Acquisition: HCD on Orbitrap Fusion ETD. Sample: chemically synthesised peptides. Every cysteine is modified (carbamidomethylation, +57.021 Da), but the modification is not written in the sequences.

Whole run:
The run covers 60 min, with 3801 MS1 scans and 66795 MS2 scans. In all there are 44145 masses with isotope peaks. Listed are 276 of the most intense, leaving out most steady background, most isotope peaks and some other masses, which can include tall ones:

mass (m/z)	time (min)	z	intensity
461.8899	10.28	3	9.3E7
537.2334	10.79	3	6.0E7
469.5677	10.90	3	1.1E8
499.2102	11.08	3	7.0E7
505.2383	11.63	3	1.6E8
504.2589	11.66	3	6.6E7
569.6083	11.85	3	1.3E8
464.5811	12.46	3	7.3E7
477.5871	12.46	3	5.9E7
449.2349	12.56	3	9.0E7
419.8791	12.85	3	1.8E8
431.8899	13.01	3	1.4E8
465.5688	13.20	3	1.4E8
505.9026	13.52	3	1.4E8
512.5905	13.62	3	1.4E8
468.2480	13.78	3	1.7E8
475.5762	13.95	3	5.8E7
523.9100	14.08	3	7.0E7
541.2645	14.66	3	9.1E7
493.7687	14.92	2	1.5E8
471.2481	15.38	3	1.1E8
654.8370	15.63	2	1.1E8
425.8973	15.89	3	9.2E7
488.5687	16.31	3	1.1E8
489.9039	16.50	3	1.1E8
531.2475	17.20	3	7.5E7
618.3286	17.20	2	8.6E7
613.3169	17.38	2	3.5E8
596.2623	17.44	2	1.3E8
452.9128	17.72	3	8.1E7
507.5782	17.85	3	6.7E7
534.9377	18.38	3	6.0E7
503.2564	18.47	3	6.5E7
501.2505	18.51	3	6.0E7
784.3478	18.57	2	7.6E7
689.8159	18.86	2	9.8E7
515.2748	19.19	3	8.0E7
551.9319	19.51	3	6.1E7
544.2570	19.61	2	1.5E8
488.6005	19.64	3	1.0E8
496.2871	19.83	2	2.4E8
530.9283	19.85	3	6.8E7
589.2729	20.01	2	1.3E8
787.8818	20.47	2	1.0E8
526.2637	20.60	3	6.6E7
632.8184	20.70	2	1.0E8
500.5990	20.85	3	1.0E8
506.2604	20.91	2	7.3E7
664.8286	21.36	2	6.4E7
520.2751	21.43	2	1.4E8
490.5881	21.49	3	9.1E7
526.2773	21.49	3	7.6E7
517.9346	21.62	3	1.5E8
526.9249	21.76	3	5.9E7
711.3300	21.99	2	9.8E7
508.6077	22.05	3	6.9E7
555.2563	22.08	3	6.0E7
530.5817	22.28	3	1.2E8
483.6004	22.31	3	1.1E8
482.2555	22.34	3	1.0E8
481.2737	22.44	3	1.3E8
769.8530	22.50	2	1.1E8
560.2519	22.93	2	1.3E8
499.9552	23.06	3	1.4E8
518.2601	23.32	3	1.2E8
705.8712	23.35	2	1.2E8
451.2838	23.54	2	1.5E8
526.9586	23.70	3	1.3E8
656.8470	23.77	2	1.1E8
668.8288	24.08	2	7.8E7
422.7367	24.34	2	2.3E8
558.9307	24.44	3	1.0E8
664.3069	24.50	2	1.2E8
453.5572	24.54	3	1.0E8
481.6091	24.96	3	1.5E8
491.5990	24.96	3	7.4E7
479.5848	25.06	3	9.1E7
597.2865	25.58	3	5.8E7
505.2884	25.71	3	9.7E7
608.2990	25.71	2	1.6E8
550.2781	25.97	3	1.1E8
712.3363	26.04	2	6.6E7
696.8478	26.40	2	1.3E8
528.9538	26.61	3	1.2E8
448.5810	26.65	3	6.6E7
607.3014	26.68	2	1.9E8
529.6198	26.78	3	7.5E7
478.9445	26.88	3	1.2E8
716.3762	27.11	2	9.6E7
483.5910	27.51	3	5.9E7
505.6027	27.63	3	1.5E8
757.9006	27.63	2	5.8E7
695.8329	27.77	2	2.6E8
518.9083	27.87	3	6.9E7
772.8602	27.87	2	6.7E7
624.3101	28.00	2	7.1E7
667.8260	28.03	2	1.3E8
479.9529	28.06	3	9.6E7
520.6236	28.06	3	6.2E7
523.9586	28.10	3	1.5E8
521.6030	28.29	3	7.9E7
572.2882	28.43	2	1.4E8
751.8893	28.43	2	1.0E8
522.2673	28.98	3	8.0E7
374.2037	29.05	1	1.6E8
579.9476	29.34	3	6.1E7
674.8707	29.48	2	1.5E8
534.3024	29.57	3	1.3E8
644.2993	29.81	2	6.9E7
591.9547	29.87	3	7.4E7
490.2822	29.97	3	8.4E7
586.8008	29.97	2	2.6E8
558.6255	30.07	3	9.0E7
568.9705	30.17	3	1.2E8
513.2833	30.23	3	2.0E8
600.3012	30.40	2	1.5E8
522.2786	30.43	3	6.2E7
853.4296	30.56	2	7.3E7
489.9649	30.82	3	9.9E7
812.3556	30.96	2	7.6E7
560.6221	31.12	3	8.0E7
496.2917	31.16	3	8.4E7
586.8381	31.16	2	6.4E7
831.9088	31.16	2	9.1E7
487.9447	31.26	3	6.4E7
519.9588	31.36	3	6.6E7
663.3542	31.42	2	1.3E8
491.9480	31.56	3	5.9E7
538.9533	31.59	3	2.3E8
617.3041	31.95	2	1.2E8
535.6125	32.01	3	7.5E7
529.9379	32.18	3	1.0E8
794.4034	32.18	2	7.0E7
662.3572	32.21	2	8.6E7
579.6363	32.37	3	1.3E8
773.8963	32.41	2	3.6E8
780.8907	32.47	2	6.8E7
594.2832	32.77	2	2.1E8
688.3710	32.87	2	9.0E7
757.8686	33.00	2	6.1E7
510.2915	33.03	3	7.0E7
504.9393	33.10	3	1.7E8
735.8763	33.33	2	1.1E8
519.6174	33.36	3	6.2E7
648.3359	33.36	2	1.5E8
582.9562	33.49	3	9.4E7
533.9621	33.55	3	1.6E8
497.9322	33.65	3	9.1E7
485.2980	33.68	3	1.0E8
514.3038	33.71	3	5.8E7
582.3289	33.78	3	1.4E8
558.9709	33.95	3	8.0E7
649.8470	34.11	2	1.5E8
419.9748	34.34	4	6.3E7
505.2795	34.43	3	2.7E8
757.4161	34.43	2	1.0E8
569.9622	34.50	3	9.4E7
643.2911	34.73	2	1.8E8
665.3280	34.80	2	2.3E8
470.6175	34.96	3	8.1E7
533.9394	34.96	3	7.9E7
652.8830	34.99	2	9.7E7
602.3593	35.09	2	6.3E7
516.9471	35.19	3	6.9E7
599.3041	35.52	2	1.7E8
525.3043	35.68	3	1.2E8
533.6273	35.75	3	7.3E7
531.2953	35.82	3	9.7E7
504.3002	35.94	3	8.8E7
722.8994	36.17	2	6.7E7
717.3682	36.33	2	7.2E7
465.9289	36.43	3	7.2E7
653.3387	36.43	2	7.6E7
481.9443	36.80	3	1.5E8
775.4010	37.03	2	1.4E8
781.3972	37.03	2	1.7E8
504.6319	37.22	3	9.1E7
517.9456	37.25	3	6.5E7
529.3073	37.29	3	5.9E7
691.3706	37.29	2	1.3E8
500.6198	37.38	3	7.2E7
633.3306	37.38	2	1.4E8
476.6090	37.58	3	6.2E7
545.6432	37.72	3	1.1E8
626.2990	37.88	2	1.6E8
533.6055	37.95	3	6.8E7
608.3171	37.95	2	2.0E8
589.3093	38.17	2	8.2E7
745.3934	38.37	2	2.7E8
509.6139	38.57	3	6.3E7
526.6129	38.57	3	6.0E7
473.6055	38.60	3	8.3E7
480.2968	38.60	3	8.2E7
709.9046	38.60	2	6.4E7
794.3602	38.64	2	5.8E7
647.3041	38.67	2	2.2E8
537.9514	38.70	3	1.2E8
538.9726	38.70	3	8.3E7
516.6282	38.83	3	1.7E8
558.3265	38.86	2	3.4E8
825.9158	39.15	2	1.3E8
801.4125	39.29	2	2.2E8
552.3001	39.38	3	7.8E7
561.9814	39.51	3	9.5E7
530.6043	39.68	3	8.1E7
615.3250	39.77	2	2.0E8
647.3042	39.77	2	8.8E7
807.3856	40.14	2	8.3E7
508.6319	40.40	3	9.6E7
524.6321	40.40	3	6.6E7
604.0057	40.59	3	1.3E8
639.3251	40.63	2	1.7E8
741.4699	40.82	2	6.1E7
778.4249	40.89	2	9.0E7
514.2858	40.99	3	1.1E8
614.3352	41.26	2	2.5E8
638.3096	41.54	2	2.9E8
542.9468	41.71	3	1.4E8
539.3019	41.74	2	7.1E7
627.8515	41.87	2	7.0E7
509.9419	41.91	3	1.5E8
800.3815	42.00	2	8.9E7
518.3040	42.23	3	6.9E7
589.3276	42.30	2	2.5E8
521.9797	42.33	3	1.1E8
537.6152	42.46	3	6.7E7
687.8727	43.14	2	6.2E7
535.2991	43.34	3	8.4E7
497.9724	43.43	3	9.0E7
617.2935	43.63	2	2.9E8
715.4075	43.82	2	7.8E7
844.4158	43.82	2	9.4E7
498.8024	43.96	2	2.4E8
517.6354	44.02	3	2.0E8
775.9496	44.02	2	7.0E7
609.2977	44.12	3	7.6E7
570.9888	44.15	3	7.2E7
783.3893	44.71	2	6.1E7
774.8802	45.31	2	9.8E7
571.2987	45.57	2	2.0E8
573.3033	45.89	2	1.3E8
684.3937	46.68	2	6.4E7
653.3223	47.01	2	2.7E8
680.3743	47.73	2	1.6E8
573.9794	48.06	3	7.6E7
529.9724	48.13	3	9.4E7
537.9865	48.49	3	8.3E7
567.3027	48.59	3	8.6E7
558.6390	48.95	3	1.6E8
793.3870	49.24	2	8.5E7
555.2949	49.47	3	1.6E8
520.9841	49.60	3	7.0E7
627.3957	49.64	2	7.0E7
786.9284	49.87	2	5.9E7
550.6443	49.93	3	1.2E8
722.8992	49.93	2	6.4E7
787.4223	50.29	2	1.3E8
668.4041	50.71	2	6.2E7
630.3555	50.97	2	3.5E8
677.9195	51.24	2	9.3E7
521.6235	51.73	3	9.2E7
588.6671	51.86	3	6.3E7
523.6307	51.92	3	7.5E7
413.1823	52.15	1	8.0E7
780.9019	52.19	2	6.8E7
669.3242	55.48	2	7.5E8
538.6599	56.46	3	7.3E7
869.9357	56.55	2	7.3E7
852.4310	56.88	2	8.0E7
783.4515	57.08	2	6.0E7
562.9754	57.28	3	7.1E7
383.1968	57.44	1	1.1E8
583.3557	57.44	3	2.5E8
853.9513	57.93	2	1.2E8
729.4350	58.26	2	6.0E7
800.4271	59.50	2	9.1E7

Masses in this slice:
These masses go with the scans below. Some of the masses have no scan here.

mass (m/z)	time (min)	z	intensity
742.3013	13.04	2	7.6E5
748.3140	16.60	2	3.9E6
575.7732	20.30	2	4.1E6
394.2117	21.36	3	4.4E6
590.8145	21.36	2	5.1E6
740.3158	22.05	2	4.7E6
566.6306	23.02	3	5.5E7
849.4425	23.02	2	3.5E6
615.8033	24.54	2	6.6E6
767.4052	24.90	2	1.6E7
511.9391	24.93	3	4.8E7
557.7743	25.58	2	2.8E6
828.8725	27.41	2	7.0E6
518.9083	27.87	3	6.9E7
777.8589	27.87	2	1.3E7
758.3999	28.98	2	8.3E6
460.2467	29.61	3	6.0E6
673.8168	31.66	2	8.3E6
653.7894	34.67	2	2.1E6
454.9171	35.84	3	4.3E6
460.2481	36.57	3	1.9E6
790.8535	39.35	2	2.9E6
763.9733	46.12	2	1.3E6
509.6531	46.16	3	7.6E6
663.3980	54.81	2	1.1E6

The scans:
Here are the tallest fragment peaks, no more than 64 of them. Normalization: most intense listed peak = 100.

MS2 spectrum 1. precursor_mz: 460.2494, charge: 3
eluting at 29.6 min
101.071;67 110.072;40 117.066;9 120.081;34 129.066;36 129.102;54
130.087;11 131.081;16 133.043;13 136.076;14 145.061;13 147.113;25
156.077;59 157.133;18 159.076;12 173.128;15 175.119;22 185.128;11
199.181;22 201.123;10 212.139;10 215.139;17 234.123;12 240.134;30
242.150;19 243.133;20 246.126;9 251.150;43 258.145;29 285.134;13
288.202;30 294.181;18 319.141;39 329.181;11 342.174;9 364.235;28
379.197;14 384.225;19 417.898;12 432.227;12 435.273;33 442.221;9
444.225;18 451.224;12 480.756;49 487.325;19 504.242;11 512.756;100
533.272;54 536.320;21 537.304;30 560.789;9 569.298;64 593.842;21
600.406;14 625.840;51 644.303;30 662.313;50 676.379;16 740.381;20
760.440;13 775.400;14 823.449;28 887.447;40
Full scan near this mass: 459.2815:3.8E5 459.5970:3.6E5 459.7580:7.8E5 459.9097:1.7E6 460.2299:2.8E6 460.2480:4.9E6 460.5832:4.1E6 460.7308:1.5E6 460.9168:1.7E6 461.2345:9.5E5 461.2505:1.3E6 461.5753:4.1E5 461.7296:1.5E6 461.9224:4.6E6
Peak annotations: 101.071 is a2+, 110.072 is imm(H), 120.081 is imm(F), 129.066 is b2+, 129.102 is y1-H2O+, 130.087 is y1-NH3+, 147.113 is y1+, 242.150 is b3+, 294.181 is y2+, 319.141 is internal FGN, 364.235 is internal LLH, 435.273 is internal ALLH, 444.225 is y7++, 480.756 is y8-CH4SO++, 504.242 is y8-NH3++, 512.756 is y8++, 560.789 is y9-NH3++, 593.842 is y10-CH4SO++, 625.840 is y10++, 676.379 is y6-CH4SO+, 740.381 is y6+, 823.449 is y7-CH4SO+, 887.447 is y7+
Proposed sequence: GALLHFGNM(ox)KFK - confident

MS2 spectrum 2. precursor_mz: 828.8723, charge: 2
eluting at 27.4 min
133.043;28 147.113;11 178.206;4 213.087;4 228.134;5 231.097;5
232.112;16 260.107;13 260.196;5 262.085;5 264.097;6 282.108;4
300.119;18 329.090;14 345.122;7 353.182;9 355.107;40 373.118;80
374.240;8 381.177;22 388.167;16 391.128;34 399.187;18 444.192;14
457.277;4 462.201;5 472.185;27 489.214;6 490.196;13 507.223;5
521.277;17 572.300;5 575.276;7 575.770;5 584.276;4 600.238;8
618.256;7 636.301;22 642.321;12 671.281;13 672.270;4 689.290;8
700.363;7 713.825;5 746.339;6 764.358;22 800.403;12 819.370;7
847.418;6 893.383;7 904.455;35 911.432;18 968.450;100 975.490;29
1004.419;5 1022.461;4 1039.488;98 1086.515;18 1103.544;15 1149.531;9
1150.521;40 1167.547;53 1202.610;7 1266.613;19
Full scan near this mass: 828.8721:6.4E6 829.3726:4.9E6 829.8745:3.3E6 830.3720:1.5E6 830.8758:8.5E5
Peak annotations: 133.043 is imm(C(cam)), 147.113 is y1+, 213.087 is b2-H2O+, 228.134 is internal VQ, 231.097 is b2+, 232.112 is internal CV-CO, 260.107 is internal CV, 260.196 is y2+, 262.085 is internal TC, 373.118 is b3-H2O+, 374.240 is y3+, 388.167 is internal CVQ, 391.128 is b3+, 457.277 is y4-CH4SO+, 462.201 is a4+, 472.185 is b4-H2O+, 489.214 is internal TCVQ, 490.196 is b4+, 521.277 is y4+, 572.300 is y5-CH4SO+, 575.276 is y10-H2O++, 575.770 is y10-H2O++ 13C, 584.276 is y10++, 600.238 is b5-H2O+, 618.256 is b5+, 636.301 is y5+, 671.281 is b6-H2O+, 672.270 is b6-NH3+, 689.290 is b6+, 700.363 is y6-CH4SO+, 713.825 is y12++, 764.358 is y6+, 893.383 is b8+, 904.455 is y8-CH4SO+, 911.432 is y7+, 968.450 is y8+, 975.490 is y9-CH4SO+, 1004.419 is b9-NH3+, 1022.461 is y9-NH3+, 1039.488 is y9+, 1103.544 is y10-CH4SO+, 1149.531 is y10-H2O+, 1150.521 is y10-NH3+, 1167.547 is y10+, 1202.610 is y11-CH4SO+, 1266.613 is y11+
Proposed sequence: ETCVQAGFQDM(ox)NIK - confident

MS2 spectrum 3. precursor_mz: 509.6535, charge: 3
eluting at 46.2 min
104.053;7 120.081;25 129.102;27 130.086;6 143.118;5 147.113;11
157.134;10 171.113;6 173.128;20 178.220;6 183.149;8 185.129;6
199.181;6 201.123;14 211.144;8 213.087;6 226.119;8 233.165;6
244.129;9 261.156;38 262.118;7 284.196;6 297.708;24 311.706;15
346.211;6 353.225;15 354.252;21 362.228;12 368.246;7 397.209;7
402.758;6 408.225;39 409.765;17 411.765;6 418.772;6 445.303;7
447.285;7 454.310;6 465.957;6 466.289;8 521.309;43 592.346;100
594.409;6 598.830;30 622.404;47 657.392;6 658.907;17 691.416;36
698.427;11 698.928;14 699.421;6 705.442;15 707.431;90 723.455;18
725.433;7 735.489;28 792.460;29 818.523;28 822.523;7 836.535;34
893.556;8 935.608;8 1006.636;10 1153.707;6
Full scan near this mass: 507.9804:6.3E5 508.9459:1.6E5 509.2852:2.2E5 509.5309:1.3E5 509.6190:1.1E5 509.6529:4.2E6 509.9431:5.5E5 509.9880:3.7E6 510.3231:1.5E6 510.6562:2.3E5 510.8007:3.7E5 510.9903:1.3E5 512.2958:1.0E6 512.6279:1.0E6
Peak annotations: 120.081 is imm(F), 129.102 is y1-H2O+, 130.086 is y1-NH3+, 143.118 is internal VA-CO, 147.113 is y1+, 157.134 is internal AL-CO, 171.113 is internal VA, 173.128 is internal TV-CO, 183.149 is a2+, 185.129 is internal AL, 201.123 is internal TV, 211.144 is b2+, 244.129 is y2-NH3+, 261.156 is y2+, 262.118 is internal FN, 284.196 is internal VAL, 311.706 is b6++, 346.211 is y6++, 353.225 is internal PVR, 368.246 is b7++, 408.225 is y3+, 409.765 is b8-H2O++, 418.772 is b8++, 521.309 is y4+, 592.346 is y5+, 594.409 is a6+, 622.404 is b6+, 658.907 is y12++, 691.416 is y6+, 698.427 is y13-H2O++, 698.928 is y13-H2O++ 13C, 699.421 is y13-H2O++ 13C2, 707.431 is y13++, 735.489 is b7+, 792.460 is y7+, 818.523 is b8-H2O+, 836.535 is b8+, 935.608 is b9+, 1006.636 is b10+
Proposed sequence: LPVRGVLTVALFNK - confident

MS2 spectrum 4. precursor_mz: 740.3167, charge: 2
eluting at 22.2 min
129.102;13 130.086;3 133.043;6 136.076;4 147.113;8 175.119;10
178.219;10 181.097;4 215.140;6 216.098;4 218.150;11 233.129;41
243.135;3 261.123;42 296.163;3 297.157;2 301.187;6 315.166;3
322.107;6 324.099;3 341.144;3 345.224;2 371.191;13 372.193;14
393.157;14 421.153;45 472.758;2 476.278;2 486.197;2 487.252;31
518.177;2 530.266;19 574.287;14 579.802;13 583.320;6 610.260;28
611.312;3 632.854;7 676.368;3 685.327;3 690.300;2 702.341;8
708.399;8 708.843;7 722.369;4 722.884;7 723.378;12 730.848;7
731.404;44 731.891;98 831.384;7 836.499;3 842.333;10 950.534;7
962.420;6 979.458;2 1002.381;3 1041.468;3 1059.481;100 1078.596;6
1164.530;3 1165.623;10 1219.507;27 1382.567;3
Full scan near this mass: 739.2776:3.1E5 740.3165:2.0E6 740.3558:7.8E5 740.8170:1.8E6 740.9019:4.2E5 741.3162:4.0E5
Peak annotations: 129.102 is y1-H2O+, 130.086 is y1-NH3+, 133.043 is imm(C(cam)), 136.076 is imm(Y), 147.113 is y1+, 216.098 is internal QS, 218.150 is y2+, 233.129 is a2+, 261.123 is b2+, 315.166 is y3-H2O+, 324.099 is internal YC, 341.144 is internal PGDA, 372.193 is y4-H2O+, 393.157 is a3+, 421.153 is b3+, 486.197 is internal PMEQ, 487.252 is y5+, 518.177 is internal CPME, 574.287 is y6+, 610.260 is y11++, 702.341 is y7+, 831.384 is y8+, 962.420 is y9+, 1041.468 is y10-H2O+, 1059.481 is y10+, 1219.507 is y11+, 1382.567 is y12+
Proposed sequence: PYCPMEQSPGDAK - confident

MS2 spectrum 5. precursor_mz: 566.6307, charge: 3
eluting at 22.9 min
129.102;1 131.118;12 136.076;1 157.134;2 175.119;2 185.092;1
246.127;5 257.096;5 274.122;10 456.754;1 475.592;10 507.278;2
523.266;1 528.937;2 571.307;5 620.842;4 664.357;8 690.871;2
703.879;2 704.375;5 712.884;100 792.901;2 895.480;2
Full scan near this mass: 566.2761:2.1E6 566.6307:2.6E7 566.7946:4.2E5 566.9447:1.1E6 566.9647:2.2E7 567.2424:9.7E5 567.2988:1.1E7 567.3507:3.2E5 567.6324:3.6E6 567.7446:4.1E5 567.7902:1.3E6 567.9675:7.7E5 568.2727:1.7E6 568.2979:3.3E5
Peak annotations: 175.119 is y1+, 185.092 is internal PS, 246.127 is a2+, 274.122 is b2+, 456.754 is y7++, 475.592 is y12+++, 507.278 is y8++, 528.937 is y13+++, 571.307 is y9++, 620.842 is y10++, 664.357 is y11++, 703.879 is y12-H2O++, 704.375 is y12-NH3++, 712.884 is y12++, 792.901 is y13++, 895.480 is y7-NH3+
Proposed sequence: LCPSVQTPQVQRER - confident

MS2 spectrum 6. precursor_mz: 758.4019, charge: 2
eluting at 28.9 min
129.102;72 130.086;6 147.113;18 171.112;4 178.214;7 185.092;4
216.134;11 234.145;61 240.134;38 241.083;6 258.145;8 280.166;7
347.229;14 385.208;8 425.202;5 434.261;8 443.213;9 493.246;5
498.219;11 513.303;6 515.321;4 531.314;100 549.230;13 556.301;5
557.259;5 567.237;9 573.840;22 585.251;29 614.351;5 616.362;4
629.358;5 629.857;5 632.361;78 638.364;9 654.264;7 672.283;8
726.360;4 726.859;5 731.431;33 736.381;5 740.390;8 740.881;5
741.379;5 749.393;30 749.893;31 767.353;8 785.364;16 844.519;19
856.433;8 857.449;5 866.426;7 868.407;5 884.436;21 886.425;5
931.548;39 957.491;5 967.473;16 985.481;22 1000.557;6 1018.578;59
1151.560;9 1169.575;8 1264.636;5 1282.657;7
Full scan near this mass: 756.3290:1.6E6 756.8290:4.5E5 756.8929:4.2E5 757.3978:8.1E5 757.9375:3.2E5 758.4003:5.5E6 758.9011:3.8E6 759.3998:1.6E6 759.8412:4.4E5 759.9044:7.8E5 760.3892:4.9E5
Peak annotations: 129.102 is y1-H2O+, 130.086 is y1-NH3+, 147.113 is y1+, 185.092 is internal PS, 216.134 is y2-H2O+, 234.145 is y2+, 240.134 is internal E(-h2o)K, 241.083 is b2-H2O+, 347.229 is y3+, 385.208 is internal VTPS, 434.261 is y4+, 493.246 is b9++, 498.219 is b4+, 513.303 is y5-H2O+, 531.314 is y5+, 557.259 is a5+, 567.237 is b5-H2O+, 573.840 is y11++, 585.251 is b5+, 614.351 is y6-H2O+, 629.358 is y12++, 629.857 is y12++ 13C, 632.361 is y6+, 672.283 is b6+, 731.431 is y7+, 749.393 is precursor-H2O++, 749.893 is precursor-H2O++ 13C, 767.353 is b7-H2O+, 785.364 is b7+, 844.519 is y8+, 856.433 is a8+, 857.449 is a8+ 13C, 866.426 is b8-H2O+, 884.436 is b8+, 931.548 is y9+, 957.491 is a9+, 967.473 is b9-H2O+, 985.481 is b9+, 1018.578 is y10+, 1151.560 is b11-H2O+, 1169.575 is b11+, 1264.636 is b12-H2O+, 1282.657 is b12+
Proposed sequence: EEE(-h2o)KSSLVTPSISK - unlikely; else EE(-h2o)EKSSLVTPSISK - unlikely; else E(-h2o)EEKSSLVTPSISK - unlikely

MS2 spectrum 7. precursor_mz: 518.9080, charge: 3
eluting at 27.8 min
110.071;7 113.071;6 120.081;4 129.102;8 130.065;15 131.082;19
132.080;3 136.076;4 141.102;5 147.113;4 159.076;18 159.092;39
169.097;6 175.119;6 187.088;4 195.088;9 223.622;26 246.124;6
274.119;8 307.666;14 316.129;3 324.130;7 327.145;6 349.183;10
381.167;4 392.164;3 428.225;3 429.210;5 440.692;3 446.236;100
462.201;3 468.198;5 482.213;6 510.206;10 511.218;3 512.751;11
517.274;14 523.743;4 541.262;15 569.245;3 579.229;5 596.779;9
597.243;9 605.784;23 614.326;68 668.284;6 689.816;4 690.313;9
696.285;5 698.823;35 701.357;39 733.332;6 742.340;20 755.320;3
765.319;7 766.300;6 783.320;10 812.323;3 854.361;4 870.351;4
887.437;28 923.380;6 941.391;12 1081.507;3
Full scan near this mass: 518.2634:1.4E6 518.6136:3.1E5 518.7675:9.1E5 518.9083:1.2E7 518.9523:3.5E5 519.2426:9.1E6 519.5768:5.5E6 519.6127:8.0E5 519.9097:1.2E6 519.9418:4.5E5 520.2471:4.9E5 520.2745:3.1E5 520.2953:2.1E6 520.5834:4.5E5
Peak annotations: 110.071 is imm(H), 131.082 is a2+, 141.102 is internal PA-CO, 159.076 is b2+, 159.092 is imm(W), 169.097 is internal PA, 175.119 is y1+, 195.088 is internal GH, 223.622 is y4++, 246.124 is internal SW-CO, 274.119 is internal SW, 307.666 is y6++, 316.129 is internal WE, 324.130 is internal EGH, 327.145 is b3-H2O+, 349.183 is y3+, 381.167 is internal GHW, 428.225 is y4-H2O+, 429.210 is y4-NH3+, 446.236 is y4+, 468.198 is internal GHWS, 510.206 is internal WEGH, 511.218 is internal WEGH 13C, 512.751 is y9++, 517.274 is y5+, 541.262 is y10++, 596.779 is y11-H2O++, 605.784 is y11++, 614.326 is y6+, 668.284 is b6+, 689.816 is y12-H2O++, 690.313 is y12-NH3++, 698.823 is y12++, 701.357 is y7+, 733.332 is y13-H2O++, 742.340 is y13++, 854.361 is b7+, 887.437 is y8+, 923.380 is b8-H2O+, 941.391 is b8+
Proposed sequence: ASWEGHWSPAPSSR - confident

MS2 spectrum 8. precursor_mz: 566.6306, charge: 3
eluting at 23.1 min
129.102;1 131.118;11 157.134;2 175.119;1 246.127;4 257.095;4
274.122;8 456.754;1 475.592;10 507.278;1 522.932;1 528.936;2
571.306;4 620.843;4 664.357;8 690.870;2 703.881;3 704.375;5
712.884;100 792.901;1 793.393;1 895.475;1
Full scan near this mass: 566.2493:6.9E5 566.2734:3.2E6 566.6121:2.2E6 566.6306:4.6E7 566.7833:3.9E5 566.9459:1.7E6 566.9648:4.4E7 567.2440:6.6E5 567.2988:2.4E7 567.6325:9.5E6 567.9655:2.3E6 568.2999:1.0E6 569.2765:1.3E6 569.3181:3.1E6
Same precursor as scan 5 and at about the same time. Shared peaks include scan 5's y8++, y9++, y10++, y11++, y12++, y12+++, y13++ and y13+++.
Peak annotations: 175.119 is y1+, 246.127 is a2+, 274.122 is b2+, 456.754 is y7++, 475.592 is y12+++, 507.278 is y8++, 528.936 is y13+++, 571.306 is y9++, 620.843 is y10++, 664.357 is y11++, 703.881 is y12-H2O++, 704.375 is y12-NH3++, 712.884 is y12++, 792.901 is y13++, 793.393 is y13++ 13C, 895.475 is y7-NH3+
Proposed sequence: LCPSVQTPQVQRER - confident

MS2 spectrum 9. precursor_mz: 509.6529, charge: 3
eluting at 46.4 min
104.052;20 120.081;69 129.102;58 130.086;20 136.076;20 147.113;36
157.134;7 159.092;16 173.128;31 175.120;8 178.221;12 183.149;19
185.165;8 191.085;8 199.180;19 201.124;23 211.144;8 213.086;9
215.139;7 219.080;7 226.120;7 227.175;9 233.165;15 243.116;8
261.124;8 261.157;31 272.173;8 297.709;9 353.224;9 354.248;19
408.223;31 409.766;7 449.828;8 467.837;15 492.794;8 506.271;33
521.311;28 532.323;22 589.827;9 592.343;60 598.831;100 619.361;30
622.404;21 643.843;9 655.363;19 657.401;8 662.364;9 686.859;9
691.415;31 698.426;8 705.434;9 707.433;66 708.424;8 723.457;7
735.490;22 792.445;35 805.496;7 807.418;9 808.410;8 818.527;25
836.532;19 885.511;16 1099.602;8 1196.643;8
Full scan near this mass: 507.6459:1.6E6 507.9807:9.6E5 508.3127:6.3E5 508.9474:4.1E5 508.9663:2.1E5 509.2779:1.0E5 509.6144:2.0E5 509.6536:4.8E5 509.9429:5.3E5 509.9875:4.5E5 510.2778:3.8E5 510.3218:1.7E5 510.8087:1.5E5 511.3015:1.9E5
The same precursor as scan 3 and at about the same time. Recurring here: scan 3's b8+, y1+, y2+, y3+, y4+, y5+, y6+ and y13++.
Peak annotations: 120.081 is imm(F), 129.102 is y1-H2O+, 130.086 is y1-NH3+, 147.113 is y1+, 173.128 is internal TV-CO, 183.149 is a2+, 201.124 is internal TV, 211.144 is b2+, 215.139 is internal LT, 261.157 is y2+, 353.224 is internal PVR, 408.223 is y3+, 409.766 is b8-H2O++, 521.311 is y4+, 592.343 is y5+, 622.404 is b6+, 691.415 is y6+, 698.426 is y13-H2O++, 707.433 is y13++, 735.490 is b7+, 818.527 is b8-H2O+, 836.532 is b8+
Proposed sequence: LPVRGVLTVALFNK - confident

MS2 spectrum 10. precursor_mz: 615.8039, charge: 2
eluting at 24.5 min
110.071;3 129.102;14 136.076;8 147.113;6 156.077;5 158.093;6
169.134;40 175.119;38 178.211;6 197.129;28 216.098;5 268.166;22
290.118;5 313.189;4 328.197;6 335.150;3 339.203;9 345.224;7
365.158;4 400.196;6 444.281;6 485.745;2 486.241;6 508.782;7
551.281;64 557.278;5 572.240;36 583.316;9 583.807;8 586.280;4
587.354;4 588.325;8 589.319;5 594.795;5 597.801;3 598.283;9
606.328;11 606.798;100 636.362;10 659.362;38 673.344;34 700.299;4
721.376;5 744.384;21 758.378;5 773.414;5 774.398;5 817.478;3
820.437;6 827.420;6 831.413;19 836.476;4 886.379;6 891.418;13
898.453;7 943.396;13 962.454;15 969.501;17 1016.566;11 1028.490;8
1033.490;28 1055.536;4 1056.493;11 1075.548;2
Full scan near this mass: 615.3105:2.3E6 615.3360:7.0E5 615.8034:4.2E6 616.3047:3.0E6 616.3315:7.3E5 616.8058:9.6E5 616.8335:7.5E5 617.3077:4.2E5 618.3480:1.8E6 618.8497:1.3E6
Peak annotations: 158.093 is y1-NH3+, 175.119 is y1+, 216.098 is a3+, 328.197 is y3-NH3+, 345.224 is y3+, 400.196 is b4+, 485.745 is y9-NH3++, 551.281 is y11++, 572.240 is b6+, 588.325 is y5+, 589.319 is y5+ 13C, 606.798 is precursor-H2O++, 659.362 is y6+, 700.299 is b8+, 774.398 is y7+, 831.413 is y8+, 886.379 is b9+, 943.396 is b10+, 969.501 is y9-H2O+, 1028.490 is a11+, 1056.493 is b11+
Proposed sequence: EGGRGDAGWGLR - confident

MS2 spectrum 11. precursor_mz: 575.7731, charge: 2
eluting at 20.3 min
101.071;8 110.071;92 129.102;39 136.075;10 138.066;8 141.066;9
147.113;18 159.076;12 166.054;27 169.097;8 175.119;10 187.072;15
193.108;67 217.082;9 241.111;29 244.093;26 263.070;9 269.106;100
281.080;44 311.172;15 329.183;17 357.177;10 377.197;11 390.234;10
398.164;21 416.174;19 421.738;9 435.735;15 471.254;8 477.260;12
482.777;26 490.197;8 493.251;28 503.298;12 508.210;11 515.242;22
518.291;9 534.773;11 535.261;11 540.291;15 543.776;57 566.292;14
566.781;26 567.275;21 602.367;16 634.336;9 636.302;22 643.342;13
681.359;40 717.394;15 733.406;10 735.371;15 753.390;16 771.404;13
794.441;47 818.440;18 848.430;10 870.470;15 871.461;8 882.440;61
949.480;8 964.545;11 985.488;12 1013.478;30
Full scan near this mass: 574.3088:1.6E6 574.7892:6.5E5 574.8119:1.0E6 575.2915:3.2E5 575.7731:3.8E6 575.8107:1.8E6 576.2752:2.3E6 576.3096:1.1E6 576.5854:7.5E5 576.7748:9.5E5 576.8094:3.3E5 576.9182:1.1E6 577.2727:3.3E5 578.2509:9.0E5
Peak annotations: 101.071 is imm(Q), 110.071 is imm(H), 166.054 is y1+, 217.082 is y2-CH4SO+, 241.111 is a2+, 263.070 is y2-H2O+, 269.106 is b2+, 281.080 is y2+, 377.197 is b6-H2O++, 398.164 is b3-H2O+, 416.174 is b3+, 435.735 is b7++, 471.254 is internal KQVD, 490.197 is y4-H2O+, 493.251 is b8++, 503.298 is internal FVKQ, 508.210 is y4+, 515.242 is b4+, 543.776 is precursor-CH4SO++, 636.302 is y5+, 643.342 is b5+, 735.371 is y6+, 753.390 is b6-H2O+, 771.404 is b6+, 818.440 is y7-CH4SO+, 870.470 is b7+, 871.461 is b7+ 13C, 882.440 is y7+, 949.480 is y8-CH4SO+, 985.488 is b8+, 1013.478 is y8+
Proposed sequence: HMFVKQVDM(ox) - confident

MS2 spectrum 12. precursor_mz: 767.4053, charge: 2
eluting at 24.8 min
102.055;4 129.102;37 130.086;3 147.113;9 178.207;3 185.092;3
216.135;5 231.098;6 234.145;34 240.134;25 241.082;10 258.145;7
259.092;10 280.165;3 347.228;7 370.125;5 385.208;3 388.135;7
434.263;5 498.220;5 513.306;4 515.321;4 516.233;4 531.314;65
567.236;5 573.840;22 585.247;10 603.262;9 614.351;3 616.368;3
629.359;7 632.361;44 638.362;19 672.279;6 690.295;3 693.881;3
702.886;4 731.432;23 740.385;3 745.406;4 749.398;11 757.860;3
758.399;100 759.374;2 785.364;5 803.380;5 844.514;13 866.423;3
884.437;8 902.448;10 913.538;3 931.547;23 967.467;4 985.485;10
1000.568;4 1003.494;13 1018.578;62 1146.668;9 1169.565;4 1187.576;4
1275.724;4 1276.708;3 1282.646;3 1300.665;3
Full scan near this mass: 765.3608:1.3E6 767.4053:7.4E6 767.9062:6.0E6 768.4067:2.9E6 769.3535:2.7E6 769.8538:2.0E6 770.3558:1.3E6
Peak annotations: 102.055 is a1+, 129.102 is y1-H2O+, 130.086 is y1-NH3+, 147.113 is y1+, 185.092 is internal PS, 216.135 is y2-H2O+, 231.098 is a2+, 234.145 is y2+, 240.134 is internal EK-H2O, 241.082 is b2-H2O+, 258.145 is internal EK, 259.092 is b2+, 347.228 is y3+, 370.125 is b3-H2O+, 385.208 is internal VTPS, 388.135 is b3+, 434.263 is y4+, 498.220 is b4-H2O+, 513.306 is y5-H2O+, 516.233 is b4+, 531.314 is y5+, 573.840 is y11++, 585.247 is b5-H2O+, 603.262 is b5+, 614.351 is y6-H2O+, 629.359 is y12-H2O++, 632.361 is y6+, 638.362 is y12++, 672.279 is b6-H2O+, 690.295 is b6+, 693.881 is y13-H2O++, 702.886 is y13++, 731.432 is y7+, 758.399 is precursor-H2O++, 785.364 is b7-H2O+, 803.380 is b7+, 844.514 is y8+, 884.437 is b8-H2O+, 902.448 is b8+, 913.538 is y9-H2O+, 931.547 is y9+, 985.485 is b9-H2O+, 1000.568 is y10-H2O+, 1003.494 is b9+, 1018.578 is y10+, 1146.668 is y11+, 1169.565 is b11-H2O+, 1187.576 is b11+, 1275.724 is y12+, 1276.708 is y12+ 13C, 1282.646 is b12-H2O+, 1300.665 is b12+
Proposed sequence: EEEKSSLVTPSISK - confident

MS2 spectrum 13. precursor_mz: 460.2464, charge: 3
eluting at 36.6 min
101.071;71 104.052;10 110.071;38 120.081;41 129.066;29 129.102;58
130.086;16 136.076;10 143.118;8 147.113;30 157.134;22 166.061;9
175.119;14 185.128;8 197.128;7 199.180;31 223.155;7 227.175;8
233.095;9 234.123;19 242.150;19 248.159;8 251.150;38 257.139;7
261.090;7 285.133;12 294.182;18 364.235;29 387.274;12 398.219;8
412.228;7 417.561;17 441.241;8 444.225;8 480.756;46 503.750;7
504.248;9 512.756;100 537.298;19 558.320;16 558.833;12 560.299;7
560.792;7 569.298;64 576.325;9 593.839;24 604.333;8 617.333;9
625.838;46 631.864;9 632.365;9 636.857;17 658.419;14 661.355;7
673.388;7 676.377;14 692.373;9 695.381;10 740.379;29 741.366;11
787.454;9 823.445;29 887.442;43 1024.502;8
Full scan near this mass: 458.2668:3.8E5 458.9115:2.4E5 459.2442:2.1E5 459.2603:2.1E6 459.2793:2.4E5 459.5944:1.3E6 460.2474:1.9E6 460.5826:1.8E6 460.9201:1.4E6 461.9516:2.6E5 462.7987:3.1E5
Same precursor as scan 1, but 7 min later. The peaks in common include scan 1's b3+, y1+, y2+, y6+, y7+, y7++, y8++ and y10++.
Peak annotations: 101.071 is a2+, 104.052 is imm(M), 110.071 is imm(H), 120.081 is imm(F), 129.066 is b2+, 129.102 is y1-H2O+, 130.086 is y1-NH3+, 147.113 is y1+, 157.134 is internal AL-CO, 185.128 is internal AL, 199.180 is internal LL-CO, 223.155 is internal LH-CO, 227.175 is internal LL, 242.150 is b3+, 251.150 is internal LH, 257.139 is internal HF-CO, 285.133 is internal HF, 294.182 is y2+, 364.235 is internal LLH, 398.219 is internal LHF, 412.228 is y7-CH4SO++, 417.561 is y10+++, 441.241 is y11+++, 444.225 is y7++, 480.756 is y8-CH4SO++, 504.248 is y8-NH3++, 512.756 is y8++, 560.792 is y9-NH3++, 593.839 is y10-CH4SO++, 617.333 is y10-NH3++, 625.838 is y10++, 661.355 is y11++, 676.377 is y6-CH4SO+, 740.379 is y6+, 823.445 is y7-CH4SO+, 887.442 is y7+, 1024.502 is y8+
Proposed sequence: GALLHFGNM(ox)KFK - probable

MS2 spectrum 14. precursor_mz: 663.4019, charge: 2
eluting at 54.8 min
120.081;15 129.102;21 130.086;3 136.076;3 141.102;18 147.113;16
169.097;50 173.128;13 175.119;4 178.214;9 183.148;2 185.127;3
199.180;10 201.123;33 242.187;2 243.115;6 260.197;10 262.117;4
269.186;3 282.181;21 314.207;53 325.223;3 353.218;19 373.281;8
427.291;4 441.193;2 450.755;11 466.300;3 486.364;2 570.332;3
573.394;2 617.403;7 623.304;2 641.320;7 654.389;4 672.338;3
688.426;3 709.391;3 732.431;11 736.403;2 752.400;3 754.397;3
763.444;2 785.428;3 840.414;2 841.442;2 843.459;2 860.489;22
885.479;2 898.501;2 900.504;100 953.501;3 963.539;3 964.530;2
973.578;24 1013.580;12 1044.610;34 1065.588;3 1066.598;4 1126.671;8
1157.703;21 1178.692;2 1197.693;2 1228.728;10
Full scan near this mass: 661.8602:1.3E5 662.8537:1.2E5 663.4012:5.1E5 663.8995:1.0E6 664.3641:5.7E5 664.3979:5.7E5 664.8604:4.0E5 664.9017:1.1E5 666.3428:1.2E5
Peak annotations: 129.102 is y1-H2O+, 130.086 is y1-NH3+, 141.102 is a2+, 147.113 is y1+, 169.097 is b2+, 185.127 is internal AI, 242.187 is y2-H2O+, 260.197 is y2+, 282.181 is b3+, 325.223 is a4+, 353.218 is b4+, 373.281 is y3+, 466.300 is b5+, 486.364 is y4+, 617.403 is y5+, 654.389 is precursor-H2O++, 709.391 is b7+, 732.431 is y6+, 840.414 is b8+, 843.459 is y7-NH3+, 860.489 is y7+, 953.501 is b9+, 973.578 is y8+, 1044.610 is y9+, 1066.598 is b10+, 1157.703 is y10+, 1228.728 is y11+
Proposed sequence: PAIALQDMLLLK - probable

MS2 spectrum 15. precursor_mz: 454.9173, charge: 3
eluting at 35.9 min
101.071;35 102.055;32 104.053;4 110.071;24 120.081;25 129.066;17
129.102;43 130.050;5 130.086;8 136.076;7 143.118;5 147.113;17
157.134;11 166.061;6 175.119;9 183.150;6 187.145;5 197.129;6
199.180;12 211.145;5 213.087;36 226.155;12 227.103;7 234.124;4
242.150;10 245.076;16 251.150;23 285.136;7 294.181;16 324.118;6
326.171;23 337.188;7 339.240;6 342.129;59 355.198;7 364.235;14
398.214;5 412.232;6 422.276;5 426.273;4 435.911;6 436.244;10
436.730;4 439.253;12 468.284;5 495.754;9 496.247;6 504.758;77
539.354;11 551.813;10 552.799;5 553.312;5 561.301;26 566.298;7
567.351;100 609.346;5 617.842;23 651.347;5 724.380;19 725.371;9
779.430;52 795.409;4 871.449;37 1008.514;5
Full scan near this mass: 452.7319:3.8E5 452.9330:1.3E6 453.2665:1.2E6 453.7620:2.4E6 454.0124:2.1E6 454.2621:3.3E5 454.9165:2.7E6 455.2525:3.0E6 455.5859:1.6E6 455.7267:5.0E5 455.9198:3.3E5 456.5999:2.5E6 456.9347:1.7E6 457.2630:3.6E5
Against scan 13, this peptide measures about 15.99 Da lighter. The peaks in common include scan 13's b2+, b3+, y1+ and y2+. Shifted by that mass, divided by the ion's charge: scan 13's y6+ to 724.380, y7+ to 871.449, y8+ to 1008.514, y8++ to 504.758, y10++ to 617.842.
Peak annotations: 101.071 is a2+, 104.053 is imm(M), 110.071 is imm(H), 120.081 is imm(F), 129.066 is b2+, 129.102 is y1-H2O+, 130.086 is y1-NH3+, 147.113 is y1+, 242.150 is b3+, 294.181 is y2+, 364.235 is internal LLH, 398.214 is internal LHF, 412.232 is y10+++, 422.276 is y3+, 435.911 is y11+++, 496.247 is y8-NH3++, 504.758 is y8++, 553.312 is y4+, 561.301 is y9++, 617.842 is y10++, 724.380 is y6+, 725.371 is y6+ 13C, 871.449 is y7+, 1008.514 is y8+
Proposed sequence: GALLHFGNMKFK - confident

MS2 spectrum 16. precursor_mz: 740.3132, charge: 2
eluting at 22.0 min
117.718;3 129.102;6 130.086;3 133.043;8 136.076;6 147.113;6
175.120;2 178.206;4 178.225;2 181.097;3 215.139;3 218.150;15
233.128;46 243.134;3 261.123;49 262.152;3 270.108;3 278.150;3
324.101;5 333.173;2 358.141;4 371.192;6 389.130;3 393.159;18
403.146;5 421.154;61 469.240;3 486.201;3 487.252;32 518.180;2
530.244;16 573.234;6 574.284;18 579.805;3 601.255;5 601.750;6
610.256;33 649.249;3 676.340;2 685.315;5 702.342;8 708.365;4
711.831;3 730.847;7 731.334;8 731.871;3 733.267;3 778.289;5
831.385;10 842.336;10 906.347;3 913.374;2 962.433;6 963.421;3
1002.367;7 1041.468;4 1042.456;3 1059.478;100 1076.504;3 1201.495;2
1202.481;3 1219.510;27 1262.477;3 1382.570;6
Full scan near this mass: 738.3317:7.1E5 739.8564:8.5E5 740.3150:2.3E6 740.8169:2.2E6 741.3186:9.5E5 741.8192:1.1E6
Same precursor as scan 4 and at about the same time. The peaks in common include scan 4's y6+, y7+, y8+, y9+, y10+, y11+, y11++ and y12+.
Peak annotations: 129.102 is y1-H2O+, 130.086 is y1-NH3+, 133.043 is imm(C(cam)), 136.076 is imm(Y), 147.113 is y1+, 218.150 is y2+, 233.128 is a2+, 261.123 is b2+, 270.108 is internal PGD, 324.101 is internal YC, 358.141 is internal PME, 389.130 is internal CPM, 393.159 is a3+, 403.146 is b3-H2O+, 421.154 is b3+, 469.240 is y5-H2O+, 486.201 is internal PMEQ, 487.252 is y5+, 518.180 is internal CPME, 530.244 is y10++, 573.234 is internal PMEQS, 574.284 is y6+, 601.255 is y11-H2O++, 601.750 is y11-NH3++, 610.256 is y11++, 649.249 is b5+, 685.315 is y7-NH3+, 702.342 is y7+, 778.289 is b6+, 831.385 is y8+, 906.347 is b7+, 962.433 is y9+, 963.421 is y9+ 13C, 1041.468 is y10-H2O+, 1042.456 is y10-NH3+, 1059.478 is y10+, 1201.495 is y11-H2O+, 1202.481 is y11-NH3+, 1219.510 is y11+, 1262.477 is b11+, 1382.570 is y12+
Proposed sequence: PYCPMEQSPGDAK - confident

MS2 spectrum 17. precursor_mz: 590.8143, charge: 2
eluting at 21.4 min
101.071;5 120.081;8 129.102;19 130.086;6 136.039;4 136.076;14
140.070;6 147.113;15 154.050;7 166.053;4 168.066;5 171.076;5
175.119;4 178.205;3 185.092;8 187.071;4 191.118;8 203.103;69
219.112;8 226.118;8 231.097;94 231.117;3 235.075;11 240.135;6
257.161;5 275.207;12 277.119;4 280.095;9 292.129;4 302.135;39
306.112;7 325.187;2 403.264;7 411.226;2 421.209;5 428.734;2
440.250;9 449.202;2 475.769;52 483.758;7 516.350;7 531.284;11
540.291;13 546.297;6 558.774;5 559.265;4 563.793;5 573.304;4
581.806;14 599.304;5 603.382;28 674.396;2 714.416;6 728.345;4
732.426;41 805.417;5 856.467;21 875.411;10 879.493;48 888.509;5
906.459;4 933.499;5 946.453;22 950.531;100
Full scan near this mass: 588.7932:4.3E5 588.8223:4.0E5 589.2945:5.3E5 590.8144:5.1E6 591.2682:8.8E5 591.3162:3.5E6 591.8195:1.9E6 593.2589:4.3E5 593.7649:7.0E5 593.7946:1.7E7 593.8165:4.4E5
Peak annotations: 101.071 is imm(Q), 120.081 is imm(F), 129.102 is y1-H2O+, 130.086 is y1-NH3+, 147.113 is y1+, 191.118 is internal AF-CO, 203.103 is a2+, 219.112 is internal AF, 231.097 is b2+, 257.161 is internal QK, 275.207 is y2+, 277.119 is internal FE, 302.135 is b3+, 403.264 is y3+, 421.209 is a4+, 440.250 is y7++, 449.202 is b4+, 475.769 is y8++, 516.350 is y4+, 531.284 is y9-H2O++, 540.291 is y9++, 581.806 is precursor-H2O++, 603.382 is y5+, 714.416 is y6-H2O+, 732.426 is y6+, 879.493 is y7+, 933.499 is y8-NH3+, 950.531 is y8+
Proposed sequence: TEAFESLQKK - confident

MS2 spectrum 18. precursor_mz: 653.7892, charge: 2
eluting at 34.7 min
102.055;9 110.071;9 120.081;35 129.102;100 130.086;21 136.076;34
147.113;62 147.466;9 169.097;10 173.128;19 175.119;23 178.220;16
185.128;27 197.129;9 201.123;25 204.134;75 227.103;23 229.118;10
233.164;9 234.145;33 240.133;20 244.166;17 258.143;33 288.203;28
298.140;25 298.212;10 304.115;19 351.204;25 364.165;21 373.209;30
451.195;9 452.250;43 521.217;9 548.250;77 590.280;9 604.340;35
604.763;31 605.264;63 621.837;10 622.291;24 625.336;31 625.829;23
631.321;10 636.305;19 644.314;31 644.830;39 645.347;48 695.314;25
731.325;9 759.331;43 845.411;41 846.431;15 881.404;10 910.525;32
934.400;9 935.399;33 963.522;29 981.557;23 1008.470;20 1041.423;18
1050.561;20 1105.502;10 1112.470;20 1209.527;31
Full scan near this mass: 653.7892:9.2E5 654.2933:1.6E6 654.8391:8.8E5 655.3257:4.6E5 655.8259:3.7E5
Peak annotations: 120.081 is imm(F), 129.102 is y1-H2O+, 130.086 is y1-NH3+, 147.113 is y1+, 204.134 is y2+, 364.165 is y3+, 451.195 is y4+, 521.217 is y8++, 548.250 is y5+, 605.264 is y10++, 695.314 is y6+, 731.325 is a6+, 759.331 is b6+, 881.404 is y7+, 1041.423 is y8+, 1112.470 is y9+, 1209.527 is y10+
Proposed sequence: PPACWFPSCGK - confident

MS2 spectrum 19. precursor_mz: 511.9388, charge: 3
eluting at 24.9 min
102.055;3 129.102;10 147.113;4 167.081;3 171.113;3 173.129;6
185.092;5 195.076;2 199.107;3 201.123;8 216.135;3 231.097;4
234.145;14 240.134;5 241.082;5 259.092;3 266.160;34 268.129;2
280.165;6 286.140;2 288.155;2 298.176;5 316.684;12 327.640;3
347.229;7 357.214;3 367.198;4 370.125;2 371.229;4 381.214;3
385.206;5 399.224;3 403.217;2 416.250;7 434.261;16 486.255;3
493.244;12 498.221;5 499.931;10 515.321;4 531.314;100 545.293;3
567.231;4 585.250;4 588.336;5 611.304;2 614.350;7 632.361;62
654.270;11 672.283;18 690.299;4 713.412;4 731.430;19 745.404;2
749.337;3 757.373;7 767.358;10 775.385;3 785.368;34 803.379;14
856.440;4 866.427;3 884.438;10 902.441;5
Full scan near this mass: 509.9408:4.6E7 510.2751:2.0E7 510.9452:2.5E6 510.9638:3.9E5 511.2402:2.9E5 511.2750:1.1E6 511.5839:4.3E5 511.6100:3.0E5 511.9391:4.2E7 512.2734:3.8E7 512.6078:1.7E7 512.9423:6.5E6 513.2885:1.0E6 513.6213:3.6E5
The same neutral mass as scan 12, at another charge and at about the same time. Recurring here: scan 12's b8+, y1+, y2+, y3+, y4+, y5+, y6+ and y7+.
Peak annotations: 102.055 is a1+, 129.102 is y1-H2O+, 147.113 is y1+, 167.081 is internal PS-H2O, 171.113 is internal TP-CO, 173.129 is internal SL-CO, 185.092 is internal PS, 199.107 is internal TP, 201.123 is internal SL, 216.135 is y2-H2O+, 231.097 is a2+, 234.145 is y2+, 241.082 is b2-H2O+, 259.092 is b2+, 266.160 is y5++, 268.129 is internal TPS-H2O, 280.165 is internal VTP-H2O, 286.140 is internal TPS, 288.155 is internal SSL, 298.176 is internal VTP, 316.684 is y6++, 347.229 is y3+, 357.214 is y7-H2O++, 370.125 is b3-H2O+, 385.206 is internal VTPS, 399.224 is internal TPSI, 416.250 is y4-H2O+, 434.261 is y4+, 493.244 is b9-H2O++, 498.221 is b4-H2O+, 531.314 is y5+, 585.250 is b5-H2O+, 614.350 is y6-H2O+, 632.361 is y6+, 672.283 is b6-H2O+, 690.299 is b6+, 713.412 is y7-H2O+, 731.430 is y7+, 775.385 is a7+, 785.368 is b7-H2O+, 803.379 is b7+, 884.438 is b8-H2O+, 902.441 is b8+
Proposed sequence: EEEKSSLVTPSISK - confident

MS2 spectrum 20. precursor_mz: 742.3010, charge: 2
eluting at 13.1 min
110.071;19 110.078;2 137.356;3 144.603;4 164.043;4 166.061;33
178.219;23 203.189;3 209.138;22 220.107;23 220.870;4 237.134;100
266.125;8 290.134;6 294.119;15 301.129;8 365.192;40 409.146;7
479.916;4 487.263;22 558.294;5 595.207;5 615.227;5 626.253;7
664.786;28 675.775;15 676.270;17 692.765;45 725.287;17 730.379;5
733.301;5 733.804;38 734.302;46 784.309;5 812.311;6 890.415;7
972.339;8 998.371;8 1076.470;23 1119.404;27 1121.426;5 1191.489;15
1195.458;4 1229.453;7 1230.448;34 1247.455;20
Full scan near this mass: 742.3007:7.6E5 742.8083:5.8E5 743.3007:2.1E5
Peak annotations: none made
Proposed sequence: no peptide assigned

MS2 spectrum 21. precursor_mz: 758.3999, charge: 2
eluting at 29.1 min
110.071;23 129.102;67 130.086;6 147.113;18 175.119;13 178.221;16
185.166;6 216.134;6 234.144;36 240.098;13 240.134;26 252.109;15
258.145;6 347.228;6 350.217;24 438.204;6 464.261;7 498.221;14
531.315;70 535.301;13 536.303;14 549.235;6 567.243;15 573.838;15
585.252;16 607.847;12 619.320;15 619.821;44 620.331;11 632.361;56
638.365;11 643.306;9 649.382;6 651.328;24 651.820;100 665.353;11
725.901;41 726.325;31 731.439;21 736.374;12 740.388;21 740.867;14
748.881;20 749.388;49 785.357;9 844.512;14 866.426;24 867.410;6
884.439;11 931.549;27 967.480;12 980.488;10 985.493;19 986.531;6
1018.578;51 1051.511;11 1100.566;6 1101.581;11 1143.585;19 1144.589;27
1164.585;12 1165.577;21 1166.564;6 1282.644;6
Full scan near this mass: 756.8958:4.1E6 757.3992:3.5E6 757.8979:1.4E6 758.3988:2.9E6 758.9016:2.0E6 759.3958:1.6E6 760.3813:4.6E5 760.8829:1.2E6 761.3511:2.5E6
Peak annotations: 129.102 is y1-H2O+, 130.086 is y1-NH3+, 147.113 is y1+, 216.134 is y2-H2O+, 234.144 is y2+, 240.134 is internal EK-H2O, 258.145 is internal EK, 347.228 is y3+, 498.221 is b4+, 531.315 is y5+, 567.243 is b5-H2O+, 573.838 is y11++, 585.252 is b5+, 632.361 is y6+, 638.365 is y12++, 731.439 is y7+, 749.388 is precursor-H2O++, 785.357 is b7+, 844.512 is y8+, 866.426 is b8-H2O+, 867.410 is b8-NH3+, 884.439 is b8+, 931.549 is y9+, 967.480 is b9-H2O+, 985.493 is b9+, 1018.578 is y10+, 1282.644 is b12+
Proposed sequence: E(-h2o)EEKSSLVTPSISK - possible; else EE(-h2o)EKSSLVTPSISK - possible; else EEE(-h2o)KSSLVTPSISK - unlikely

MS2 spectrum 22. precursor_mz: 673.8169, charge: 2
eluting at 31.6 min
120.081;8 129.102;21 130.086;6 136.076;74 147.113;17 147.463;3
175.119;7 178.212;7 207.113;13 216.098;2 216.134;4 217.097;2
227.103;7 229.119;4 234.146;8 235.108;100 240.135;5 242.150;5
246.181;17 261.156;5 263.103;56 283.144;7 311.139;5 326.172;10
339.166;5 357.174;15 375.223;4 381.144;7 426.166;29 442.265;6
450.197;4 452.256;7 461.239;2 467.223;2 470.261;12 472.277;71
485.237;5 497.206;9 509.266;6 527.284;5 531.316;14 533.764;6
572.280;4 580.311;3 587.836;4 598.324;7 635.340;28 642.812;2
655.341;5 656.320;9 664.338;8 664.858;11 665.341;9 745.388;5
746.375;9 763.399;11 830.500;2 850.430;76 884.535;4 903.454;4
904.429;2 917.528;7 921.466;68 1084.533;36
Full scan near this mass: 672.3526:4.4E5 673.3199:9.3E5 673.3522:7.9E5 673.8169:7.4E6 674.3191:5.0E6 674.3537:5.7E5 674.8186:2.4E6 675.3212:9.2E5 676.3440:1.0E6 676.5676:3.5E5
Peak annotations: 120.081 is imm(F), 129.102 is y1-H2O+, 130.086 is y1-NH3+, 136.076 is imm(Y), 147.113 is y1+, 216.098 is internal SQ, 227.103 is internal PE, 229.119 is internal EV, 235.108 is a2+, 246.181 is y2+, 263.103 is b2+, 283.144 is internal FY-CO, 311.139 is internal FY, 326.172 is internal PEV, 375.223 is y3+, 426.166 is b3+, 450.197 is internal YASQ, 461.239 is y8++, 472.277 is y4+, 497.206 is b4+, 533.764 is y9-H2O++, 635.340 is y5+, 745.388 is y6-H2O+, 746.375 is y6-NH3+, 763.399 is y6+, 850.430 is y7+, 903.454 is y8-H2O+, 921.466 is y8+, 1084.533 is y9+
Proposed sequence: DFYASQYPEVK - confident

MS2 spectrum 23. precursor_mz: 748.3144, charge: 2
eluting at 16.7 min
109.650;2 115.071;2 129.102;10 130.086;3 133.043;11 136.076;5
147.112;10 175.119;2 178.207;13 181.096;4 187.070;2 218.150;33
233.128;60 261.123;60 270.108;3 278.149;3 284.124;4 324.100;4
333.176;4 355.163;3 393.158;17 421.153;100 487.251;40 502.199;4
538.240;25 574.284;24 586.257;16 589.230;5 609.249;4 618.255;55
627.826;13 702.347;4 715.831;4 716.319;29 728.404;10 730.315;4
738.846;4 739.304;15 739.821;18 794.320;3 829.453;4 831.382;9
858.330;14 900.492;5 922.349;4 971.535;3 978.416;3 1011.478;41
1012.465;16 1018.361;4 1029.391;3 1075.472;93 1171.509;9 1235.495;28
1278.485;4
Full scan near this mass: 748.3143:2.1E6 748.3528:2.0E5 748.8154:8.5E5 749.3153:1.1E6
Compared with scan 4, the neutral mass is about 16.00 Da heavier. The peaks in common include scan 4's b2+, b3+, y1+, y2+, y5+, y6+, y7+ and y8+. Shifted by that mass, divided by the ion's charge: scan 4's y9+ to 978.416, y10+ to 1075.472, y11+ to 1235.495, y11++ to 618.255.
Peak annotations: 129.102 is y1-H2O+, 130.086 is y1-NH3+, 133.043 is imm(C(cam)), 136.076 is imm(Y), 147.112 is y1+, 187.070 is internal DA, 218.150 is y2+, 233.128 is a2+, 261.123 is b2+, 270.108 is internal PGD, 324.100 is internal YC, 333.176 is y3+, 393.158 is a3+, 421.153 is b3+, 487.251 is y5+, 502.199 is internal PM(ox)EQ, 538.240 is y10++, 574.284 is y6+, 586.257 is y11-CH4SO++, 589.230 is internal PM(ox)EQS, 609.249 is y11-H2O++, 618.255 is y11++, 702.347 is y7+, 716.319 is precursor-CH4SO++, 739.304 is precursor-H2O++, 831.382 is y8+, 922.349 is b7+, 978.416 is y9+, 1011.478 is y10-CH4SO+, 1012.465 is y10-CH4SO+ 13C, 1075.472 is y10+, 1171.509 is y11-CH4SO+, 1235.495 is y11+, 1278.485 is b11+
Proposed sequence: PYCPM(ox)EQSPGDAK - confident

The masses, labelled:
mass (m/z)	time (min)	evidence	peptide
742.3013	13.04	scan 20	no label
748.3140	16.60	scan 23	PYCPM(ox)EQSPGDAK
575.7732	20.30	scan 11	HMFVKQVDM(ox)
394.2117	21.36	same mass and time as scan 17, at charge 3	TEAFESLQKK
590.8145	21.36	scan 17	TEAFESLQKK
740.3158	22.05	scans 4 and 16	PYCPMEQSPGDAK
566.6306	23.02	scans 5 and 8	LCPSVQTPQVQRER
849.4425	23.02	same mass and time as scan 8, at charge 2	LCPSVQTPQVQRER
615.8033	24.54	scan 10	EGGRGDAGWGLR
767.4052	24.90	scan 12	EEEKSSLVTPSISK
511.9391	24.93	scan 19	EEEKSSLVTPSISK
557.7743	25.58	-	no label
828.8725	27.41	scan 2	ETCVQAGFQDM(ox)NIK
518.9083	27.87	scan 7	ASWEGHWSPAPSSR
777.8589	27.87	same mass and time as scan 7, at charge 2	ASWEGHWSPAPSSR
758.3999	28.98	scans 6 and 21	E(-h2o)EEKSSLVTPSISK (site uncertain)
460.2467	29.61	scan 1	GALLHFGNM(ox)KFK
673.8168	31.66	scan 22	DFYASQYPEVK
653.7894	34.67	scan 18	PPACWFPSCGK
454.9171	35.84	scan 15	GALLHFGNMKFK
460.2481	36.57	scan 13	GALLHFGNM(ox)KFK
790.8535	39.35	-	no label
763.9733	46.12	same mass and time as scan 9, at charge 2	LPVRGVLTVALFNK
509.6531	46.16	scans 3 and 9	LPVRGVLTVALFNK
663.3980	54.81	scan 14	PAIALQDMLLLK